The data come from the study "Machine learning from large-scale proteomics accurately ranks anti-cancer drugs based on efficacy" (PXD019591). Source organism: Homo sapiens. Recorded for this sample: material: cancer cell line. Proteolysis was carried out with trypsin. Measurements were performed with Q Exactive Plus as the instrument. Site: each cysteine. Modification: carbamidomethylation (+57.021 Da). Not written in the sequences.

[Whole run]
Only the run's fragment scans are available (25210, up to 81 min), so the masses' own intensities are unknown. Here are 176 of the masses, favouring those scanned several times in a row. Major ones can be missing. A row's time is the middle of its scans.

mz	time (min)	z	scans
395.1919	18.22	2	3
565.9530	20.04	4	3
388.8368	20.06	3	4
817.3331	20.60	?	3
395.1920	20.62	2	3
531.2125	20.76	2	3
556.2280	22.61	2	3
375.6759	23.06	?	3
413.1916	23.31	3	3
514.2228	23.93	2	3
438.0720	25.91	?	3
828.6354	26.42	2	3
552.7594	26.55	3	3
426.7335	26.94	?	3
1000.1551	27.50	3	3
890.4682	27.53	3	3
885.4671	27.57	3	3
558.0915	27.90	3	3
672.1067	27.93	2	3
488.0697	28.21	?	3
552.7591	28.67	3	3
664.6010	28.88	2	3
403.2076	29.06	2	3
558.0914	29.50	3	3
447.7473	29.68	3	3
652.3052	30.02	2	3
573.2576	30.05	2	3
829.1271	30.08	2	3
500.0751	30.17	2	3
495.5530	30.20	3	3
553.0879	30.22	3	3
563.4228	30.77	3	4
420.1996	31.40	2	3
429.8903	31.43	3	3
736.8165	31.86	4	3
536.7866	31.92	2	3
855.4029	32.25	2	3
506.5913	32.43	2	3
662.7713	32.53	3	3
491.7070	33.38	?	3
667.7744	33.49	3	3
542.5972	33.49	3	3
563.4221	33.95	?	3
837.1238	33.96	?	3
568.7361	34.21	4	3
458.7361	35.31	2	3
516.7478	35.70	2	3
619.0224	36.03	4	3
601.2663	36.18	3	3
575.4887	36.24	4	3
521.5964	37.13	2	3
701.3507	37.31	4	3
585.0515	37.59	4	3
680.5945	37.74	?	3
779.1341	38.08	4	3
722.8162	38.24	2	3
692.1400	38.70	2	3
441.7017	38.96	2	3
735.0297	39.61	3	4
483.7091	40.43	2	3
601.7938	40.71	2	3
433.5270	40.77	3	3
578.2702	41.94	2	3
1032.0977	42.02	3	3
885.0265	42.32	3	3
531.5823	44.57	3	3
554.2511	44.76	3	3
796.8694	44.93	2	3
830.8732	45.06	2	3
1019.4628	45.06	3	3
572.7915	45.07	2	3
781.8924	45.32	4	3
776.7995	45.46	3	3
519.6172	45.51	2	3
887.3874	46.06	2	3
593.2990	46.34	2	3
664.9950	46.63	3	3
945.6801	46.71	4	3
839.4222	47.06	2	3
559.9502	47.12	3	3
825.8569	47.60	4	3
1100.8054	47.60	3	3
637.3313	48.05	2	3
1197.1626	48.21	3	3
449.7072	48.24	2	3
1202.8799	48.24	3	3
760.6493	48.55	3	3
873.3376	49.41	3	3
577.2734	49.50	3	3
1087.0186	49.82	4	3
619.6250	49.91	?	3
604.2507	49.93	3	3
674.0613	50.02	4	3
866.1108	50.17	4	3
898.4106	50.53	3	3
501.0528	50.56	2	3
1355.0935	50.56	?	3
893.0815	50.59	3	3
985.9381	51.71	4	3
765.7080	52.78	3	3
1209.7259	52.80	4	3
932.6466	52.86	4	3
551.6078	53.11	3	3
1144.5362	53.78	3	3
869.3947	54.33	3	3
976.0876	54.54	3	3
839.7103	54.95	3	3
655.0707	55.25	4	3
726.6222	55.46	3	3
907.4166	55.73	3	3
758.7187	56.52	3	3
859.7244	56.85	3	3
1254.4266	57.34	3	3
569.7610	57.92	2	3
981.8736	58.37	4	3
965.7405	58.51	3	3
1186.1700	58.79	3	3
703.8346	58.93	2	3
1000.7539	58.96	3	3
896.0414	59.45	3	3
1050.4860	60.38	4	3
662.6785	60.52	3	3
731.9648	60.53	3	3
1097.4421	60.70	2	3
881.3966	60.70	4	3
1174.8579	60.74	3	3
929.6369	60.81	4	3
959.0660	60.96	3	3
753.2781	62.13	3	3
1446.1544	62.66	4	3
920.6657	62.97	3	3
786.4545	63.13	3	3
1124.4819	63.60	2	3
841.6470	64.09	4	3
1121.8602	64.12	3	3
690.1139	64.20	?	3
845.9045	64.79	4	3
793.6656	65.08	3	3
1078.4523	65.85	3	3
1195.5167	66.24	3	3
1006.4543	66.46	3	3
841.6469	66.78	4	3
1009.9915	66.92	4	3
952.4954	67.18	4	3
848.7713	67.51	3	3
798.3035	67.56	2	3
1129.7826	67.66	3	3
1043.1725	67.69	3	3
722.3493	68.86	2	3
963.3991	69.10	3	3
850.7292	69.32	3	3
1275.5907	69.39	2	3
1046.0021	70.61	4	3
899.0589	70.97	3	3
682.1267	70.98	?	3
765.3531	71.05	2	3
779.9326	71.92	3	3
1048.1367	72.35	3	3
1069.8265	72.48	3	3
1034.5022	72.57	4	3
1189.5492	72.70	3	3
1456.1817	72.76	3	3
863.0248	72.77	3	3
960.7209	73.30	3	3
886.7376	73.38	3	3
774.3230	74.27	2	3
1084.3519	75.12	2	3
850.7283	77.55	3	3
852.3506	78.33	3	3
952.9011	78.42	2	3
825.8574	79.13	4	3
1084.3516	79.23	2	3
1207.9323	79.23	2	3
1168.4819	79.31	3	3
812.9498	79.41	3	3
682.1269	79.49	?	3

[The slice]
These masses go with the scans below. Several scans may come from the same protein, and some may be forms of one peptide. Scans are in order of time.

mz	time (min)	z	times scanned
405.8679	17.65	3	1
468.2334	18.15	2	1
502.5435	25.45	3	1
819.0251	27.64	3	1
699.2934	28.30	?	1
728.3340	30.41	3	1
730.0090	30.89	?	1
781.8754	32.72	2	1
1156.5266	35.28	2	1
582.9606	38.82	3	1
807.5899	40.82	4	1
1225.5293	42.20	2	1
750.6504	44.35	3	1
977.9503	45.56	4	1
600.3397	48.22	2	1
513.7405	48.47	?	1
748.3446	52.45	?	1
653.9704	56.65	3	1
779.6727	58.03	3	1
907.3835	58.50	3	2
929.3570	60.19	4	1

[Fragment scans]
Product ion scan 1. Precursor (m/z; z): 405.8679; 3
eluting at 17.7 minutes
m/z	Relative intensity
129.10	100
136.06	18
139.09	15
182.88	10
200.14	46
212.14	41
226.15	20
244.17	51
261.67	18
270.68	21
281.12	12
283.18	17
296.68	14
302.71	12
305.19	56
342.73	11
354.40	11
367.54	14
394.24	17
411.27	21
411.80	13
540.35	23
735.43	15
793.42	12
Assignment: KAT(ph)KS(ph)PAKPK
Estimated confidence: 0.99
Protein: Histone H1.5 (H1-5, P16401)
Labelled peaks: y2 at 244.17 | y5 at 540.35 | y5^2 at 270.68 | b2 at 200.14 | y1-18 at 129.10 | y2-18 at 226.15 | y6-98^2 at 305.19 | b3-98 at 283.18 | b4-98 at 411.27 | PAKP internal at 394.24

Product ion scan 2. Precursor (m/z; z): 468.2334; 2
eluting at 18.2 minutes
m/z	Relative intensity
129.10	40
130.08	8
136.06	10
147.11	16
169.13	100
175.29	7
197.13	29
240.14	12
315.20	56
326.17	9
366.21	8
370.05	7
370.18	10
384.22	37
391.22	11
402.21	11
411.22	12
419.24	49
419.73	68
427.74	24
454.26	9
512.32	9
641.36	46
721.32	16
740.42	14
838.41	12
Assignment: PVEKS(ph)PAK
Estimated confidence: 0.99
Protein: Histone H1.5 (H1-5, P16401)
Labelled peaks: y1 at 147.11 | y3 at 315.20 | y6^2 at 370.18 | y7 at 838.41 | b2 at 197.13 | b3 at 326.17 | b4 at 454.26 | y1-18 at 129.10 | y1-17 at 130.08 | y4-98 at 384.22 | y5-98 at 512.32 | y6-98 at 641.36 | y6-18 at 721.32 | y7-98 at 740.42 | a2 at 169.13

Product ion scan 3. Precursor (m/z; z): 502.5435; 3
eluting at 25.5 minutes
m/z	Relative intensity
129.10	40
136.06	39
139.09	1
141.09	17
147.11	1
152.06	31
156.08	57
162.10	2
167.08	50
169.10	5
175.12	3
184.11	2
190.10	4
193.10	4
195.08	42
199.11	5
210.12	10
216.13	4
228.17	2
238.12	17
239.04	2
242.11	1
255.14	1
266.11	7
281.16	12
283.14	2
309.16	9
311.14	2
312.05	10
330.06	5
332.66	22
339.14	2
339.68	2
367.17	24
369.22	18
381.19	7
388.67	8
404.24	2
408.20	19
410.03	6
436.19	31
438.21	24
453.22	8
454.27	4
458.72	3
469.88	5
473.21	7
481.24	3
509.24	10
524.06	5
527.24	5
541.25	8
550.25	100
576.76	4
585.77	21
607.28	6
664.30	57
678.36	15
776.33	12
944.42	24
Assignment: AS(ph)PAPGSGHPEGPGAH
Estimated confidence: 0.99
Protein: Mitochondrial import receptor subunit TOM70 (TOMM70, O94826)
Labelled peaks: y1 at 156.08 | y4 at 381.19 | y5 at 438.21 | y7 at 664.30 | y7^2 at 332.66 | y10^2 at 473.21 | y12^2 at 550.25 | y13^2 at 585.77 | b2 at 239.04 | y12-18^2 at 541.25 | y13-18^2 at 576.76 | b3-98 at 238.12 | b4-98 at 309.16 | b8-98 at 607.28 | p-98^3 at 469.88 | PA internal at 169.10 | PGS internal at 242.11 | GPGA internal at 283.14 | GSGH internal at 339.14 | PGSGH internal at 436.19 | PEGPGA internal at 509.24

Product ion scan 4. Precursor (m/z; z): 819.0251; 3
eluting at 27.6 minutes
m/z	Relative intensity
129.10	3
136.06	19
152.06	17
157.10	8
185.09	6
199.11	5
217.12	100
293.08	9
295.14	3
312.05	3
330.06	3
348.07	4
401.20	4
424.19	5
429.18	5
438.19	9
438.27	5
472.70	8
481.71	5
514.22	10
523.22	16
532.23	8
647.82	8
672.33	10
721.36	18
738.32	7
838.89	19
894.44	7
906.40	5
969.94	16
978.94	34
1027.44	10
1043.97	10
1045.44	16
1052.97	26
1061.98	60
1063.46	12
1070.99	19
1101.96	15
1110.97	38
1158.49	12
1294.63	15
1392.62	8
Assignment: SPQNSHSHSTPSSSVRPNS(ph)PSPT
Estimated confidence: 0.85
Protein: Serine/threonine-protein kinase tousled-like 1 (TLK1, Q9UKI8)
Labelled peaks: y2 at 217.12 | y4 at 401.20 | y13 at 1392.62 | b2 at 185.09 | b5 at 514.22 | b7 at 738.32 | b8^2 at 438.19 | b9^2 at 481.71 | b10 at 1063.46 | b10^2 at 532.23 | b16^2 at 838.89 | y2-18 at 199.11 | y13-98 at 1294.63 | y13-98^2 at 647.82 | b3-18 at 295.14 | b8-18^2 at 429.18 | b9-18^2 at 472.70 | b10-18 at 1045.44 | b10-18^2 at 523.22 | b19-98^2 at 978.94 | b21-98^2 at 1070.99 | b21-18^2 at 1110.97 | a2 at 157.10

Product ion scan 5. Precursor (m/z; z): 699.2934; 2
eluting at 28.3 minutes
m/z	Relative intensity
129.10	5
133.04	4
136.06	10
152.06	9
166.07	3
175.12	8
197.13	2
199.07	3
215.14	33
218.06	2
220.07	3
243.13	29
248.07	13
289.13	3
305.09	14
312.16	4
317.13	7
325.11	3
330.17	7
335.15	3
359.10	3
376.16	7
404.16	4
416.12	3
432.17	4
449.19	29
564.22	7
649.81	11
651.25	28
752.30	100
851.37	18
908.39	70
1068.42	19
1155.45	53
Assignment: LESCGVTSDNCR
Estimated confidence: 0.99
Protein: Ribonuclease inhibitor (RNH1, P13489)
Labelled peaks: y1 at 175.12 | y2 at 335.15 | y3 at 449.19 | y4 at 564.22 | y5 at 651.25 | y6 at 752.30 | y7 at 851.37 | y8 at 908.39 | y9 at 1068.42 | y10 at 1155.45 | b2 at 243.13 | b3 at 330.17 | y3-17 at 432.17 | b3-18 at 312.16 | a2 at 215.14 | CG internal at 218.06 | SC-28 internal at 220.07 | SC internal at 248.07 | SCG internal at 305.09 | CGV internal at 317.13 | SCGV internal at 404.16 | imm. C(cam) at 133.04

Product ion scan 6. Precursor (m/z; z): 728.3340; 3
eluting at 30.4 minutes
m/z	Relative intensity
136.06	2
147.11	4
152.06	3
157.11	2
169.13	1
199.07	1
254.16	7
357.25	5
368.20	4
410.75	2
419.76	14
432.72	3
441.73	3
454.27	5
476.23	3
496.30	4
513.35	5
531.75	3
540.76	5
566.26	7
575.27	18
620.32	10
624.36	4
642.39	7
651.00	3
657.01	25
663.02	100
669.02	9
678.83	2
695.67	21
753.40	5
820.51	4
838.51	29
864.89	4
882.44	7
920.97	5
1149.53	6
Assignment: RPNKQEES(ph)ES(ph)PVERPLK
Estimated confidence: 0.99
Protein: SRSF protein kinase 1 (SRPK1, Q96SB4)
Labelled peaks: y1 at 147.11 | y3 at 357.25 | y4 at 513.35 | y5 at 642.39 | y7 at 838.51 | y7^2 at 419.76 | b2 at 254.16 | b3 at 368.20 | b4 at 496.30 | b5 at 624.36 | b6 at 753.40 | b7 at 882.44 | b7^2 at 441.73 | y7-18 at 820.51 | y7-18^2 at 410.75 | y8-98^2 at 454.27 | b7-18^2 at 432.72 | b8-98^2 at 476.23 | b9-98^2 at 540.76 | b14-98^2 at 864.89 | p-98^3 at 695.67

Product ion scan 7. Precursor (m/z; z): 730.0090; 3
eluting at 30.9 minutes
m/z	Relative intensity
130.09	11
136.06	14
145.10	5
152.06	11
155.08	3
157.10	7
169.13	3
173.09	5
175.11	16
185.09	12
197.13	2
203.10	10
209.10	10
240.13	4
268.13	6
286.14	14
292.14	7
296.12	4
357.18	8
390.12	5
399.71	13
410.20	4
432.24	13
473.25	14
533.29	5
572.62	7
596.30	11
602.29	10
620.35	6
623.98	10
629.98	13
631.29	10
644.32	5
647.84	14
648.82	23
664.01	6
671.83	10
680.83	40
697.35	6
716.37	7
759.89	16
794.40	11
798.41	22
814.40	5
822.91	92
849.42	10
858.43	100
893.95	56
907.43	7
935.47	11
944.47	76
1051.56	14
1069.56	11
Assignment: TTTAAGS(ph)SHSRPGVPVEGSPGR
Estimated confidence: 0.95
Protein: Metal transporter CNNM3 (CNNM3, Q8NE01)
Labelled peaks: y5 at 473.25 | y6 at 602.29 | y8 at 798.41 | y8^2 at 399.71 | y11 at 1051.56 | y13^2 at 647.84 | y14^2 at 716.37 | y15^2 at 759.89 | y18^2 at 907.43 | b2 at 203.10 | y16-98^2 at 794.40 | y17-98^2 at 822.91 | y18-98^2 at 858.43 | y19-98^2 at 893.95 | y20-98^2 at 944.47 | b2-18 at 185.09 | b3-18 at 286.14 | b4-18 at 357.18 | a2 at 175.11 | p-98^3 at 697.35 | TA-28 internal at 145.10 | PG internal at 155.08 | GV internal at 157.10 | VP-28 internal at 169.13 | TA internal at 173.09 | VP internal at 197.13

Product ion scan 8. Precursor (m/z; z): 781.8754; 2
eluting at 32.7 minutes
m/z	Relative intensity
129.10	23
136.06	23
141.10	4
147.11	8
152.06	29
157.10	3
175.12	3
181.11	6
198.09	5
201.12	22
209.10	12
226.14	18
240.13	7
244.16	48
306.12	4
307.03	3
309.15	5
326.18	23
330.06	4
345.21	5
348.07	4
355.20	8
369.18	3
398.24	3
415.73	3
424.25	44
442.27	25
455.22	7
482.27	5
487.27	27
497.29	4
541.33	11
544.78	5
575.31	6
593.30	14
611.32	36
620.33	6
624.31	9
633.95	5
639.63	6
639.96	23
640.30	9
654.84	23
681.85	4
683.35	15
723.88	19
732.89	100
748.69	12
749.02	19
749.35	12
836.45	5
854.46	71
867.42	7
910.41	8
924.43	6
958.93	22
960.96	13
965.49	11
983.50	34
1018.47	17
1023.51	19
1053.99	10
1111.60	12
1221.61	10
Assignment: VGS(ph)QKEPSEVPTPK
Estimated confidence: 0.99
Protein: High mobility group protein HMG-I/HMG-Y (HMGA1, P17096)
Labelled peaks: y1 at 147.11 | y2 at 244.16 | y3 at 345.21 | y4 at 442.27 | y5 at 541.33 | y8 at 854.46 | y9 at 983.50 | y10 at 1111.60 | y11^2 at 620.33 | b2 at 157.10 | y4-18 at 424.25 | y8-18 at 836.45 | y9-18 at 965.49 | y12-98^2 at 654.84 | y13-98^2 at 683.35 | b5-98 at 482.27 | b6-98 at 611.32 | b9-98 at 924.43 | b10-98 at 1023.51 | b12-98 at 1221.61 | a2 at 129.10 | p-98^2 at 732.89 | KEP internal at 355.20

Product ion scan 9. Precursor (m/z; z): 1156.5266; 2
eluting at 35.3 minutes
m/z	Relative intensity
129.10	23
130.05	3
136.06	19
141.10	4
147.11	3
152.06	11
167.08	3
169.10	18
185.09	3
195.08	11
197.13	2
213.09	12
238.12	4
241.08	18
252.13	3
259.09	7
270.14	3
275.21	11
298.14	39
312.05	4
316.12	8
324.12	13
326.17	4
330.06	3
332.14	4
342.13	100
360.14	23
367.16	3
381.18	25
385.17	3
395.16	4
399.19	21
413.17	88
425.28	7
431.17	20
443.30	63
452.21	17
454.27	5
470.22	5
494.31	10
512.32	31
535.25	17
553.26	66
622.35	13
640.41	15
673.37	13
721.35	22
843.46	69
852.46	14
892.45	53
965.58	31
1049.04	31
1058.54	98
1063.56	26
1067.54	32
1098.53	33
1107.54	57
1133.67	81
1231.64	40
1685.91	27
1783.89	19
Assignment: (ac)-SETAPAETAT(ph)PAPVEKS(ph)PAKK
Estimated confidence: 0.50
Also possible: (ac)-SETAPAET(ph)ATPAPVEKS(ph)PAKK (prob. 0.45)
Too few site-determining ions to place the modification firmly.
Protein: Histone H1.5 (H1-5, P16401)
Labelled peaks, taking the likeliest candidate: y1 at 147.11 | y2 at 275.21 | y4 at 443.30 | y9 at 1063.56 | y11 at 1231.64 | b1 at 130.05 | b2 at 259.09 | b3 at 360.14 | b4 at 431.17 | y1-18 at 129.10 | y5-98 at 512.32 | y6-98 at 640.41 | y6-17 at 721.35 | y9-98 at 965.58 | y11-98 at 1133.67 | y17-98 at 1783.89 | y17-98^2 at 892.45 | b2-18 at 241.08 | b3-18 at 342.13 | b4-18 at 413.17 | a3 at 332.14 | p-98^2 at 1107.54 | AP-28 internal at 141.10 | AP internal at 169.10 | PV internal at 197.13 | TAP-18 internal at 252.13 | TAP internal at 270.14 | PAE internal at 298.14 | ETAP internal at 399.19 | PVEK internal at 454.27 | PAETA internal at 470.22 | PAPVEK internal at 622.35

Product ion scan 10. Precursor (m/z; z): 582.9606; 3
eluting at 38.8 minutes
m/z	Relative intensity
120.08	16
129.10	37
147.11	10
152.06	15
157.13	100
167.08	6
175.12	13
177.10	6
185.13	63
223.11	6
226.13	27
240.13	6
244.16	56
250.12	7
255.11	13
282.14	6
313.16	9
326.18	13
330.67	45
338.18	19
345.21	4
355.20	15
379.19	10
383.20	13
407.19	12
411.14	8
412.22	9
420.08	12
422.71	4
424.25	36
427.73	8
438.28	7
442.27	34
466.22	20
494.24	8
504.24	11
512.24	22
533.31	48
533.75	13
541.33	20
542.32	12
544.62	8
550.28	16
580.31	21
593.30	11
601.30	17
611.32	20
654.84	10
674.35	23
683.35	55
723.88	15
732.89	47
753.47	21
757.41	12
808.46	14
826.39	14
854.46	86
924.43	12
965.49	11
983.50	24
Against scan 8, this peptide measures about 184.12 Da heavier. Recurring here: scan 8's y1, y2, y3, y4, y5, y8 and y9.
Assignment: ALVGS(ph)QKEPSEVPTPK
Estimated confidence: 0.99
Protein: High mobility group protein HMG-I/HMG-Y (HMGA1, P17096)
Labelled peaks: y1 at 147.11 | y2 at 244.16 | y3 at 345.21 | y4 at 442.27 | y5 at 541.33 | y7 at 757.41 | y8 at 854.46 | y8^2 at 427.73 | y9 at 983.50 | b2 at 185.13 | y1-18 at 129.10 | y4-18 at 424.25 | y9-18 at 965.49 | y12-98^2 at 654.84 | y13-98^2 at 683.35 | y14-98^2 at 732.89 | a2 at 157.13 | KEP internal at 355.20

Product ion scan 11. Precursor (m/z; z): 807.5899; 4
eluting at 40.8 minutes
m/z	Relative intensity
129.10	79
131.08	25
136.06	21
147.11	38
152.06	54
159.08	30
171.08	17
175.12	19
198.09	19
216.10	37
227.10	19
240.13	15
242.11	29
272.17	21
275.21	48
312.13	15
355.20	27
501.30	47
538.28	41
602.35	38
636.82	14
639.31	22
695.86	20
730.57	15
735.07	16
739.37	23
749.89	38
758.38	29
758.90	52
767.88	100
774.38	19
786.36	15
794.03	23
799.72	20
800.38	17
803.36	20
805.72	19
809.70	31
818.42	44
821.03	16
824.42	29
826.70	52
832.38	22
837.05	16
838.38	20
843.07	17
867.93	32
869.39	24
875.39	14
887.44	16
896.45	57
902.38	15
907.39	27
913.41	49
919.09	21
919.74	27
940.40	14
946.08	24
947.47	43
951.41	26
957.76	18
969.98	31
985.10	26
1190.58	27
Assignment: ASTNNES(ph)S(ph)NHSFGSLGSLSDKESETPEKK
Estimated confidence: 0.30
Also possible: AST(ph)NNES(ph)SNHSFGSLGSLSDKESETPEKK (prob. 0.15); ASTNNES(ph)SNHS(ph)FGSLGSLSDKESETPEKK (prob. 0.15); AST(ph)NNESS(ph)NHSFGSLGSLSDKESETPEKK (prob. 0.10)
Too few site-determining ions to place the modification firmly.
Protein: Serine/threonine-protein kinase tousled-like 1 (TLK1, Q9UKI8), if the peptide is right
Labelled peaks, taking the likeliest candidate: y1 at 147.11 | y2 at 275.21 | y4 at 501.30 | y5 at 602.35 | y7 at 818.42 | y8 at 947.47 | y9^2 at 538.28 | y10 at 1190.58 | y11^2 at 639.31 | y12^2 at 695.86 | y13^2 at 739.37 | y14^2 at 767.88 | y15^2 at 824.42 | y16^2 at 867.93 | y17^2 at 896.45 | y18^2 at 969.98 | b2 at 159.08 | y1-18 at 129.10 | y17-18^2 at 887.44 | b3-18 at 242.11 | a2 at 131.08 | TN-18 internal at 198.09 | TN internal at 216.10 | PE internal at 227.10 | PEK internal at 355.20

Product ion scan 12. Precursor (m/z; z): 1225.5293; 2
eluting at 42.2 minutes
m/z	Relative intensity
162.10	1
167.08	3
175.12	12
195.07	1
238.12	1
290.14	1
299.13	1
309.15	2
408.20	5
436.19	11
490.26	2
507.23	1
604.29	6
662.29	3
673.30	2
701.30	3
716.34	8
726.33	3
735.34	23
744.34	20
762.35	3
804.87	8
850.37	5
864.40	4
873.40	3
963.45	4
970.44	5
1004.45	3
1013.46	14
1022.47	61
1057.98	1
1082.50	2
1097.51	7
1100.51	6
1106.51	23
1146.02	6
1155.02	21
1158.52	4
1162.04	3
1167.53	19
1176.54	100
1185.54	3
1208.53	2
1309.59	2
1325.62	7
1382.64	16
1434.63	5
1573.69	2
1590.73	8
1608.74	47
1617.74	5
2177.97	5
Relative to scan 3, this peptide measures about 944.44 Da heavier. Moved by the same mass, divided by the ion's charge: that scan's y1 to 1100.51 (y9 here), y4 to 1325.62 (y12 here), y5 to 1382.64 (y13 here), y7 to 1608.74 (y15 here), y7^2 to 804.87 (y15^2 here).
Assignment: AS(ph)PAPGSGHPEGPGAHLDMNSLDR
Estimated confidence: 0.98
Protein: Mitochondrial import receptor subunit TOM70 (TOMM70, O94826)
Labelled peaks: y1 at 175.12 | y2 at 290.14 | y4 at 490.26 | y6 at 735.34 | y7 at 850.37 | y8 at 963.45 | y9 at 1100.51 | y12 at 1325.62 | y13 at 1382.64 | y15 at 1608.74 | y15^2 at 804.87 | y16^2 at 873.40 | y20^2 at 1022.47 | y21^2 at 1057.98 | y22^2 at 1106.51 | y9-18 at 1082.50 | y15-18 at 1590.73 | y16-18^2 at 864.40 | y20-18^2 at 1013.46 | y22-18^2 at 1097.51 | b3-98 at 238.12 | b4-98 at 309.15 | b9-98 at 744.34 | b11-98 at 970.44 | b18-98 at 1617.74 | b23-98 at 2177.97 | p-98^2 at 1176.54 | PGSG internal at 299.13 | PGSGH internal at 436.19

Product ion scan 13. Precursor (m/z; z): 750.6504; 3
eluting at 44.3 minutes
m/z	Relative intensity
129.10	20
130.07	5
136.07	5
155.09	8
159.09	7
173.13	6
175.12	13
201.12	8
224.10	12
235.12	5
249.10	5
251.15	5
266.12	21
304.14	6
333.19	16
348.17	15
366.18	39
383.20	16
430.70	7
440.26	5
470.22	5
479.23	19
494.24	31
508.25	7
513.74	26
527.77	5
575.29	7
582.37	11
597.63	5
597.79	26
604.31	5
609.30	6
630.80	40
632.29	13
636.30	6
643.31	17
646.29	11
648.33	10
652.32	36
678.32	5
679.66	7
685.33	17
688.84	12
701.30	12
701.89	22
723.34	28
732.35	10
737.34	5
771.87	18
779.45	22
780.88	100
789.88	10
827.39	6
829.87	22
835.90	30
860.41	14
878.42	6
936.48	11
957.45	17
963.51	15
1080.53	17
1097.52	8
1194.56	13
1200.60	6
Assignment: DLHQPSLS(ph)PAS(ph)PHSQGFER
Estimated confidence: 0.98
Protein: Oxysterol-binding protein-related protein 8 (OSBPL8, Q9BZF1)
Labelled peaks: y1 at 175.12 | y4 at 508.25 | y5 at 636.30 | y6 at 723.34 | y7^2 at 430.70 | y8 at 957.45 | y8^2 at 479.23 | b3 at 366.18 | b4 at 494.24 | b6 at 678.32 | y8-18^2 at 470.22 | y9-98^2 at 513.74 | y11-98 at 1194.56 | y11-98^2 at 597.79 | y15-98^2 at 829.87 | b3-18 at 348.17 | a2 at 201.12

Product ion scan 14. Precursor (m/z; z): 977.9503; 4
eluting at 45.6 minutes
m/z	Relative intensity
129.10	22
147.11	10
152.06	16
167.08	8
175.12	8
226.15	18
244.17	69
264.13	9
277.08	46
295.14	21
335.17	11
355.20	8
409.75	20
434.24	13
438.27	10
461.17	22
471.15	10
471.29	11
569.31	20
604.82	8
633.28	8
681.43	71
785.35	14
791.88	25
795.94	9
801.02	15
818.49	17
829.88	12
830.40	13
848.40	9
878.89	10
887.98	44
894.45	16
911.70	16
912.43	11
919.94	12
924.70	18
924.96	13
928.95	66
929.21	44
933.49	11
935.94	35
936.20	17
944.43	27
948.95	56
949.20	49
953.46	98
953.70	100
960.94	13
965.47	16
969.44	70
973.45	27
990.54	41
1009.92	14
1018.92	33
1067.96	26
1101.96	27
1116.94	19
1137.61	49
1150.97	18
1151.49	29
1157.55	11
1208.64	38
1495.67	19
Assignment: S(ph)PQNSHSHSTPSSSVRPNS(ph)PSPTALAFGDHPIVQPK
Estimated confidence: 0.40
Also possible: S(ph)PQNSHSHST(ph)PSSSVRPNSPSPTALAFGDHPIVQPK (prob. 0.10); SPQNSHSHST(ph)PSSSVRPNS(ph)PSPTALAFGDHPIVQPK (prob. 0.05)
Too few site-determining ions to place the modification firmly.
Protein: Serine/threonine-protein kinase tousled-like 1 (TLK1, Q9UKI8), if the peptide is right
Labelled peaks, taking the likeliest candidate: y1 at 147.11 | y2 at 244.17 | y4 at 471.29 | y6 at 681.43 | y7 at 818.49 | y7^2 at 409.75 | y9 at 990.54 | y10 at 1137.61 | y10^2 at 569.31 | y11 at 1208.64 | y11^2 at 604.82 | y15^2 at 795.94 | y17^2 at 887.98 | y35^4 at 936.20 | y1-18 at 129.10 | y2-18 at 226.15 | y3-17 at 355.20 | b2-98 at 167.08 | b3-98 at 295.14 | b6-98 at 633.28 | b16-98^2 at 829.88 | b19-98^2 at 1018.92 | b21-18^2 at 1150.97 | p-98^4 at 953.46 | p-18^4 at 973.45 | PIVQ internal at 438.27 | p-98^4 iso1 at 953.70

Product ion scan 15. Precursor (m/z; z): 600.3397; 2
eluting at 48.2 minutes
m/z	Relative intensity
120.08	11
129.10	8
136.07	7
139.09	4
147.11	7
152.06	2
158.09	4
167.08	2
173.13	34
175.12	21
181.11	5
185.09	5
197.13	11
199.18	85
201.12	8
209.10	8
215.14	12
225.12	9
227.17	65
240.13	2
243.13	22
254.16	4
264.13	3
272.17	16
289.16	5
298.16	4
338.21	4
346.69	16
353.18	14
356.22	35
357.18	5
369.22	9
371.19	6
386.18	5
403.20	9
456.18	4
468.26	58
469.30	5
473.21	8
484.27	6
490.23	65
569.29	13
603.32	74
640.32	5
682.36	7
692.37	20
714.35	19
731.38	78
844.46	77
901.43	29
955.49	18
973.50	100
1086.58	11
Assignment: LLELQISNNR
Estimated confidence: 0.99
Protein: Ribonuclease inhibitor (RNH1, P13489)
Labelled peaks: y1 at 175.12 | y2 at 289.16 | y3 at 403.20 | y4 at 490.23 | y5 at 603.32 | y6 at 731.38 | y7 at 844.46 | y8 at 973.50 | y9 at 1086.58 | b2 at 227.17 | b3 at 356.22 | b4 at 469.30 | y1-17 at 158.09 | y3-17 at 386.18 | y4-17 at 473.21 | y6-17 at 714.35 | y6-18^2 at 357.18 | y8-18 at 955.49 | b3-18 at 338.21 | a2 at 199.18 | IS-28 internal at 173.13 | IS internal at 201.12 | LE-28 internal at 215.14 | LE-18 internal at 225.12 | LE internal at 243.13 | ELQ-18 internal at 353.18 | ELQ internal at 371.19 | LELQ internal at 484.27

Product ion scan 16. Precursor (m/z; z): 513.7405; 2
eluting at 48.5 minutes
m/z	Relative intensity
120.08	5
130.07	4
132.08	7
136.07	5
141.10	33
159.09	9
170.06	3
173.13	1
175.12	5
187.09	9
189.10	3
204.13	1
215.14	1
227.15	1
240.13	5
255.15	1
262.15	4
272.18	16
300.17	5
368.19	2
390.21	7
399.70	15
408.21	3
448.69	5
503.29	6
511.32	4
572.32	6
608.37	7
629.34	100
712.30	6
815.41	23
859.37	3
Assignment: LWGS(ph)IQSR
Estimated confidence: 0.99
Protein: Melanoma antigen preferentially expressed in tumors (PRAME, P78395)
Labelled peaks: y1 at 175.12 | y2 at 262.15 | y3 at 390.21 | y4 at 503.29 | b2 at 300.17 | y5-98 at 572.32 | y6-98 at 629.34 | y7-98 at 815.41 | y7-98^2 at 408.21 | y7-17^2 at 448.69 | a2 at 272.18 | imm. W at 159.09

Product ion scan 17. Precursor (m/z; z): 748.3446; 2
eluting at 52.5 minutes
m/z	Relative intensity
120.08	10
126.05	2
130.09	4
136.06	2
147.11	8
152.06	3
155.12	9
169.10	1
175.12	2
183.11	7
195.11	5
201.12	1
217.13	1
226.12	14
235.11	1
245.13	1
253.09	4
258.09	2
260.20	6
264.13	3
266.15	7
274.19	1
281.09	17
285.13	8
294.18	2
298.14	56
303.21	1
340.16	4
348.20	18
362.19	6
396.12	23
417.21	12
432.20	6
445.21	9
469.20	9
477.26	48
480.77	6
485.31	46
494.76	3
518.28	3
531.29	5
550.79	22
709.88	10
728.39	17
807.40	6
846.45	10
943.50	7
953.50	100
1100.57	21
Assignment: S(ph)LDFPQNEPQIK
Estimated confidence: 0.99
Protein: Serum response factor-binding protein 1 (SRFBP1, Q8NEF9)
Labelled peaks: y1 at 147.11 | y2 at 260.20 | y4 at 485.31 | y6 at 728.39 | y8 at 953.50 | y8^2 at 477.26 | y9 at 1100.57 | y9^2 at 550.79 | b2 at 281.09 | b3 at 396.12 | y1-17 at 130.09 | b2-98 at 183.11 | b3-98 at 298.14 | b4-98 at 445.21 | a2 at 253.09 | FP-28 internal at 217.13 | PQ internal at 226.12 | FP internal at 245.13 | PQN internal at 340.16 | PQNE internal at 469.20 | imm. F at 120.08

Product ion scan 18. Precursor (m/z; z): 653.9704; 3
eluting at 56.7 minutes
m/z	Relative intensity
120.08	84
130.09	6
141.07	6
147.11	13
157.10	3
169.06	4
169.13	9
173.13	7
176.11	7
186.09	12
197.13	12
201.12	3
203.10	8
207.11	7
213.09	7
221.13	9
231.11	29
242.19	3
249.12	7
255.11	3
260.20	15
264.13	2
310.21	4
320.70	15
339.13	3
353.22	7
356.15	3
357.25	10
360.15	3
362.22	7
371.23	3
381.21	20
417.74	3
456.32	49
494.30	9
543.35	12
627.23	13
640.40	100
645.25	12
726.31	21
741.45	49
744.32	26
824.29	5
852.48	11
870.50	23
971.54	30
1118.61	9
Assignment: ANS(ph)TSDSVFTETPSPVLK
Estimated confidence: 0.50
Also possible: ANSTS(ph)DSVFTETPSPVLK (prob. 0.20); ANST(ph)SDSVFTETPSPVLK (prob. 0.15); ANSTSDS(ph)VFTETPSPVLK (prob. 0.10)
Too few site-determining ions to place the modification firmly.
Protein: Cdc42 effector protein 3 (CDC42EP3, Q9UKI2)
Labelled peaks, taking the likeliest candidate: y1 at 147.11 | y2 at 260.20 | y4 at 456.32 | y5 at 543.35 | y6 at 640.40 | y6^2 at 320.70 | y7 at 741.45 | y7^2 at 371.23 | y8 at 870.50 | y9 at 971.54 | y10 at 1118.61 | b2 at 186.09 | y1-17 at 130.09 | y2-18 at 242.19 | y7-18^2 at 362.22 | y8-18 at 852.48 | b2-17 at 169.06 | b3-98 at 255.11 | b4-98 at 356.15 | b7-98 at 645.25 | b8-98 at 744.32 | b8-18 at 824.29 | PV-28 internal at 169.13 | PV internal at 197.13 | FT-28 internal at 221.13 | FT internal at 249.12 | PVL internal at 310.21 | PSPV internal at 381.21 | PSPVL internal at 494.30 | imm. F at 120.08

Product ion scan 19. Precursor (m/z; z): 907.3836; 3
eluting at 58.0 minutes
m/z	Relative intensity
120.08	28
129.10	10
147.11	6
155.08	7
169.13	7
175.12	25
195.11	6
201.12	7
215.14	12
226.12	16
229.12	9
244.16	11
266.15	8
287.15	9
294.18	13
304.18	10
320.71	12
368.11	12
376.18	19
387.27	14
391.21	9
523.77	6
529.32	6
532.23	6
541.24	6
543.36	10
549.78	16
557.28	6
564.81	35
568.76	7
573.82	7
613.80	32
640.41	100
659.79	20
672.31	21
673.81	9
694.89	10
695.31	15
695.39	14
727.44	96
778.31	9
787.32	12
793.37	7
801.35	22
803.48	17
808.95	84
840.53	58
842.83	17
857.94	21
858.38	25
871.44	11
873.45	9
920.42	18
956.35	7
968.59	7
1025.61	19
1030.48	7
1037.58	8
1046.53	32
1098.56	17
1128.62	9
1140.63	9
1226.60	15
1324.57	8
Assignment: FRSPS(ph)DEGPGS(ph)MGDDGQLSPGVLVR
Estimated confidence: 0.70
Also possible: FRS(ph)PSDEGPGS(ph)MGDDGQLSPGVLVR (prob. 0.25)
Too few site-determining ions to place the modification firmly.
Protein: Mitogen-activated protein kinase kinase kinase kinase 1 (MAP4K1, Q92918)
Labelled peaks, taking the likeliest candidate: y1 at 175.12 | y3 at 387.27 | y5 at 543.36 | y6 at 640.41 | y6^2 at 320.71 | y7 at 727.44 | y8 at 840.53 | y9 at 968.59 | y10 at 1025.61 | y11 at 1140.63 | b2 at 304.18 | b3 at 391.21 | b8 at 956.35 | b2-17 at 287.15 | b5-98 at 557.28 | b6-98 at 672.31 | b7-98 at 801.35 | GP internal at 155.08 | LS internal at 201.12 | imm. F at 120.08

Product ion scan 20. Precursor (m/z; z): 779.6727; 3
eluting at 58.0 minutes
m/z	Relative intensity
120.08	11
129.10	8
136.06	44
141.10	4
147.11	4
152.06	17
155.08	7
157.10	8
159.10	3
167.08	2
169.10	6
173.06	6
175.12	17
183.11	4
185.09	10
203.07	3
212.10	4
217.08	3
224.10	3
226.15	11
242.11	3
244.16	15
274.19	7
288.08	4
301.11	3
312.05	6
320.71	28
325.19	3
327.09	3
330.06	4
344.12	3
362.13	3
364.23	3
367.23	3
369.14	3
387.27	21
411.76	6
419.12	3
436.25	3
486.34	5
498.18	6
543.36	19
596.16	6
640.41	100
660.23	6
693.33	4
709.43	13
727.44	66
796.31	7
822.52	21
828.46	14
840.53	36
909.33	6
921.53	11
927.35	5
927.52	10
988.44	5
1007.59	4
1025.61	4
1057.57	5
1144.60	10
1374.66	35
Assignment: S(ph)PSDEGPGSMGDDGQLSPGVLVR
Estimated confidence: 0.55
Also possible: SPS(ph)DEGPGSMGDDGQLSPGVLVR (prob. 0.40)
Too few site-determining ions to place the modification firmly.
Protein: Mitogen-activated protein kinase kinase kinase kinase 1 (MAP4K1, Q92918)
Labelled peaks, taking the likeliest candidate: y1 at 175.12 | y2 at 274.19 | y3 at 387.27 | y4 at 486.34 | y5 at 543.36 | y6 at 640.41 | y6^2 at 320.71 | y7 at 727.44 | y7^2 at 364.23 | y8 at 840.53 | y10 at 1025.61 | b5 at 596.16 | y7-18 at 709.43 | y8-18 at 822.52 | y8-18^2 at 411.76 | y10-18 at 1007.59 | b2-98 at 167.08 | b4-98 at 369.14 | b5-98 at 498.18 | b9-98 at 796.31 | b10-98 at 927.35 | GV-28 internal at 129.10 | GP internal at 155.08 | GV internal at 157.10 | GD internal at 173.06 | PS internal at 185.09 | SD internal at 203.07 | GPG internal at 212.10 | PGS-18 internal at 224.10 | PGS internal at 242.11 | GDD internal at 288.08 | DGQ internal at 301.11 | PGVL internal at 367.23 | MGDD internal at 419.12

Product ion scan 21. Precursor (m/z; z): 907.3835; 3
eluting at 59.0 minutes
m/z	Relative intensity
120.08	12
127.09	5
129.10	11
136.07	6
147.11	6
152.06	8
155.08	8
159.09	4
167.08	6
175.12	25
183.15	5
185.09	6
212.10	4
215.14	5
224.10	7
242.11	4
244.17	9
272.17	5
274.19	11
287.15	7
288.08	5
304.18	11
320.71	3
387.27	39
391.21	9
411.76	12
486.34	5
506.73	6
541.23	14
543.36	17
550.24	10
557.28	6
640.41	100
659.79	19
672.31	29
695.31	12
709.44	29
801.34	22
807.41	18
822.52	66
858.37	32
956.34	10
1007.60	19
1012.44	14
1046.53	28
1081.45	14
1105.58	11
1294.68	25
Assignment: FRSPS(ph)DEGPGSMGDDGQLS(ph)PGVLVR
Estimated confidence: 0.75
Also possible: FRS(ph)PSDEGPGSMGDDGQLS(ph)PGVLVR (prob. 0.20)
Too few site-determining ions to place the modification firmly.
Protein: Mitogen-activated protein kinase kinase kinase kinase 1 (MAP4K1, Q92918)
Labelled peaks, taking the likeliest candidate: y1 at 175.12 | y2 at 274.19 | y3 at 387.27 | y4 at 486.34 | y5 at 543.36 | y6 at 640.41 | y6^2 at 320.71 | y7 at 807.41 | y10 at 1105.58 | b2 at 304.18 | b3 at 391.21 | b8 at 956.34 | y7-98 at 709.44 | y8-98 at 822.52 | y8-98^2 at 411.76 | y10-98 at 1007.60 | y13-98 at 1294.68 | b2-17 at 287.15 | b5-98 at 557.28 | b6-98 at 672.31 | b7-98 at 801.34 | b8-98 at 858.37 | b10-98 at 1012.44 | b10-98^2 at 506.73 | b11-98^2 at 550.24 | GP-28 internal at 127.09 | GP internal at 155.08 | SP-18 internal at 167.08 | SP internal at 185.09 | GPG internal at 212.10 | PGS-18 internal at 224.10 | PGS internal at 242.11 | GDD internal at 288.08 | imm. F at 120.08

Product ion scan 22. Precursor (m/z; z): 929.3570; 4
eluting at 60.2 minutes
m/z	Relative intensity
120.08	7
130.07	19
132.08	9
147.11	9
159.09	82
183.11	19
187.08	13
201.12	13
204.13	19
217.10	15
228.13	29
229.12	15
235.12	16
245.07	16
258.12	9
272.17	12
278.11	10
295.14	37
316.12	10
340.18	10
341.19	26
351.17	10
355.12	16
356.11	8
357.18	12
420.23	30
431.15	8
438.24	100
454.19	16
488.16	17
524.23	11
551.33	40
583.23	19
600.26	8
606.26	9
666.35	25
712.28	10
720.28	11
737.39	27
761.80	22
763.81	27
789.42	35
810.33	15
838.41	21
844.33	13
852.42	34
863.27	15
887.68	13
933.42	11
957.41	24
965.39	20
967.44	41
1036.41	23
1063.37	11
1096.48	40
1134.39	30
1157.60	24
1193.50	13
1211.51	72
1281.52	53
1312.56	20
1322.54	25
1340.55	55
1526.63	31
Assignment: GAVENEEDLPELS(ph)DS(ph)GDEAAWEDEDDADLPHGK
Estimated confidence: 0.99
Protein: Protein arginine N-methyltransferase 3 (PRMT3, O60678)
Labelled peaks: y1 at 147.11 | y2 at 204.13 | y3 at 341.19 | y4 at 438.24 | y5 at 551.33 | y6 at 666.35 | y7 at 737.39 | y8 at 852.42 | y9 at 967.44 | y10 at 1096.48 | y11 at 1211.51 | y11^2 at 606.26 | y12 at 1340.55 | y13 at 1526.63 | y13^2 at 763.81 | b3 at 228.13 | b4 at 357.18 | b6 at 600.26 | b8 at 844.33 | b9 at 957.41 | y4-18 at 420.23 | y11-18 at 1193.50 | y12-18 at 1322.54 | b5-17 at 454.19 | b6-17 at 583.23 | b7-17 at 712.28 | VE-28 internal at 201.12 | VE internal at 229.12 | PH internal at 235.12 | ED internal at 245.07 | AW internal at 258.12 | WE internal at 316.12 | LPE internal at 340.18 | WED internal at 431.15 | NEED internal at 488.16 | imm. W at 159.09

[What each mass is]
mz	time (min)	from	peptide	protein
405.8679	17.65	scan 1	KAT(ph)KS(ph)PAKPK	H1-5
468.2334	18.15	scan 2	PVEKS(ph)PAK	H1-5
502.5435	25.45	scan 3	AS(ph)PAPGSGHPEGPGAH	TOMM70
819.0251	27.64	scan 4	SPQNSHSHSTPSSSVRPNS(ph)PSPT	TLK1
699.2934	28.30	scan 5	LESCGVTSDNCR	RNH1
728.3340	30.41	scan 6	RPNKQEES(ph)ES(ph)PVERPLK	SRPK1
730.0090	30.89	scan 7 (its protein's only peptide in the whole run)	TTTAAGS(ph)SHSRPGVPVEGSPGR	CNNM3 (rests on one peptide)
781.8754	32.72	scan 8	VGS(ph)QKEPSEVPTPK	HMGA1
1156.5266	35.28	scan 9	(ac)-SETAPAETAT(ph)PAPVEKS(ph)PAKK (site uncertain)	H1-5
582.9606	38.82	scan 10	ALVGS(ph)QKEPSEVPTPK	HMGA1
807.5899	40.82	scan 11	ASTNNES(ph)S(ph)NHSFGSLGSLSDKESETPEKK (only a guess)	TLK1, if the peptide is right
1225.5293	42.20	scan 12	AS(ph)PAPGSGHPEGPGAHLDMNSLDR	TOMM70
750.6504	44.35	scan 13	DLHQPSLS(ph)PAS(ph)PHSQGFER	OSBPL8
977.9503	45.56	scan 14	S(ph)PQNSHSHSTPSSSVRPNS(ph)PSPTALAFGDHPIVQPK (only a guess)	TLK1, if the peptide is right
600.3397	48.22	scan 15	LLELQISNNR	RNH1
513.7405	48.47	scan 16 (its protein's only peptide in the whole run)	LWGS(ph)IQSR	PRAME (rests on one peptide)
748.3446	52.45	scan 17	S(ph)LDFPQNEPQIK	SRFBP1
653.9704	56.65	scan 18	ANS(ph)TSDSVFTETPSPVLK (site uncertain)	CDC42EP3
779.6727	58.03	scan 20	S(ph)PSDEGPGSMGDDGQLSPGVLVR (site uncertain)	MAP4K1
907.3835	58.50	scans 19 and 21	FRSPS(ph)DEGPGSMGDDGQLS(ph)PGVLVR (site uncertain)	MAP4K1
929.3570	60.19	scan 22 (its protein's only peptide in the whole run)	GAVENEEDLPELS(ph)DS(ph)GDEAAWEDEDDADLPHGK	PRMT3 (rests on one peptide)

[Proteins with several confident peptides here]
- Scans 1, 2 and 9: 3 peptides of Histone H1.5 (H1-5, P16401). These scans cover residues 2-22 and 185-194 of its 226 residues.
- Scans 3 and 12: 2 peptides of Mitochondrial import receptor subunit TOM70 (TOMM70, O94826). These scans cover residues 90-113 of its 608 residues.
- Scans 5 and 15: 2 peptides of Ribonuclease inhibitor (RNH1, P13489). These scans cover residues 206-217 and 343-352 of its 461 residues.
- Scans 8 and 10: 2 peptides of High mobility group protein HMG-I/HMG-Y (HMGA1, P17096). These scans cover residues 40-55 of its 107 residues.
- Scans 19, 20 and 21: 2 peptides of Mitogen-activated protein kinase kinase kinase kinase 1 (MAP4K1, Q92918). These scans cover residues 403-427 of its 833 residues.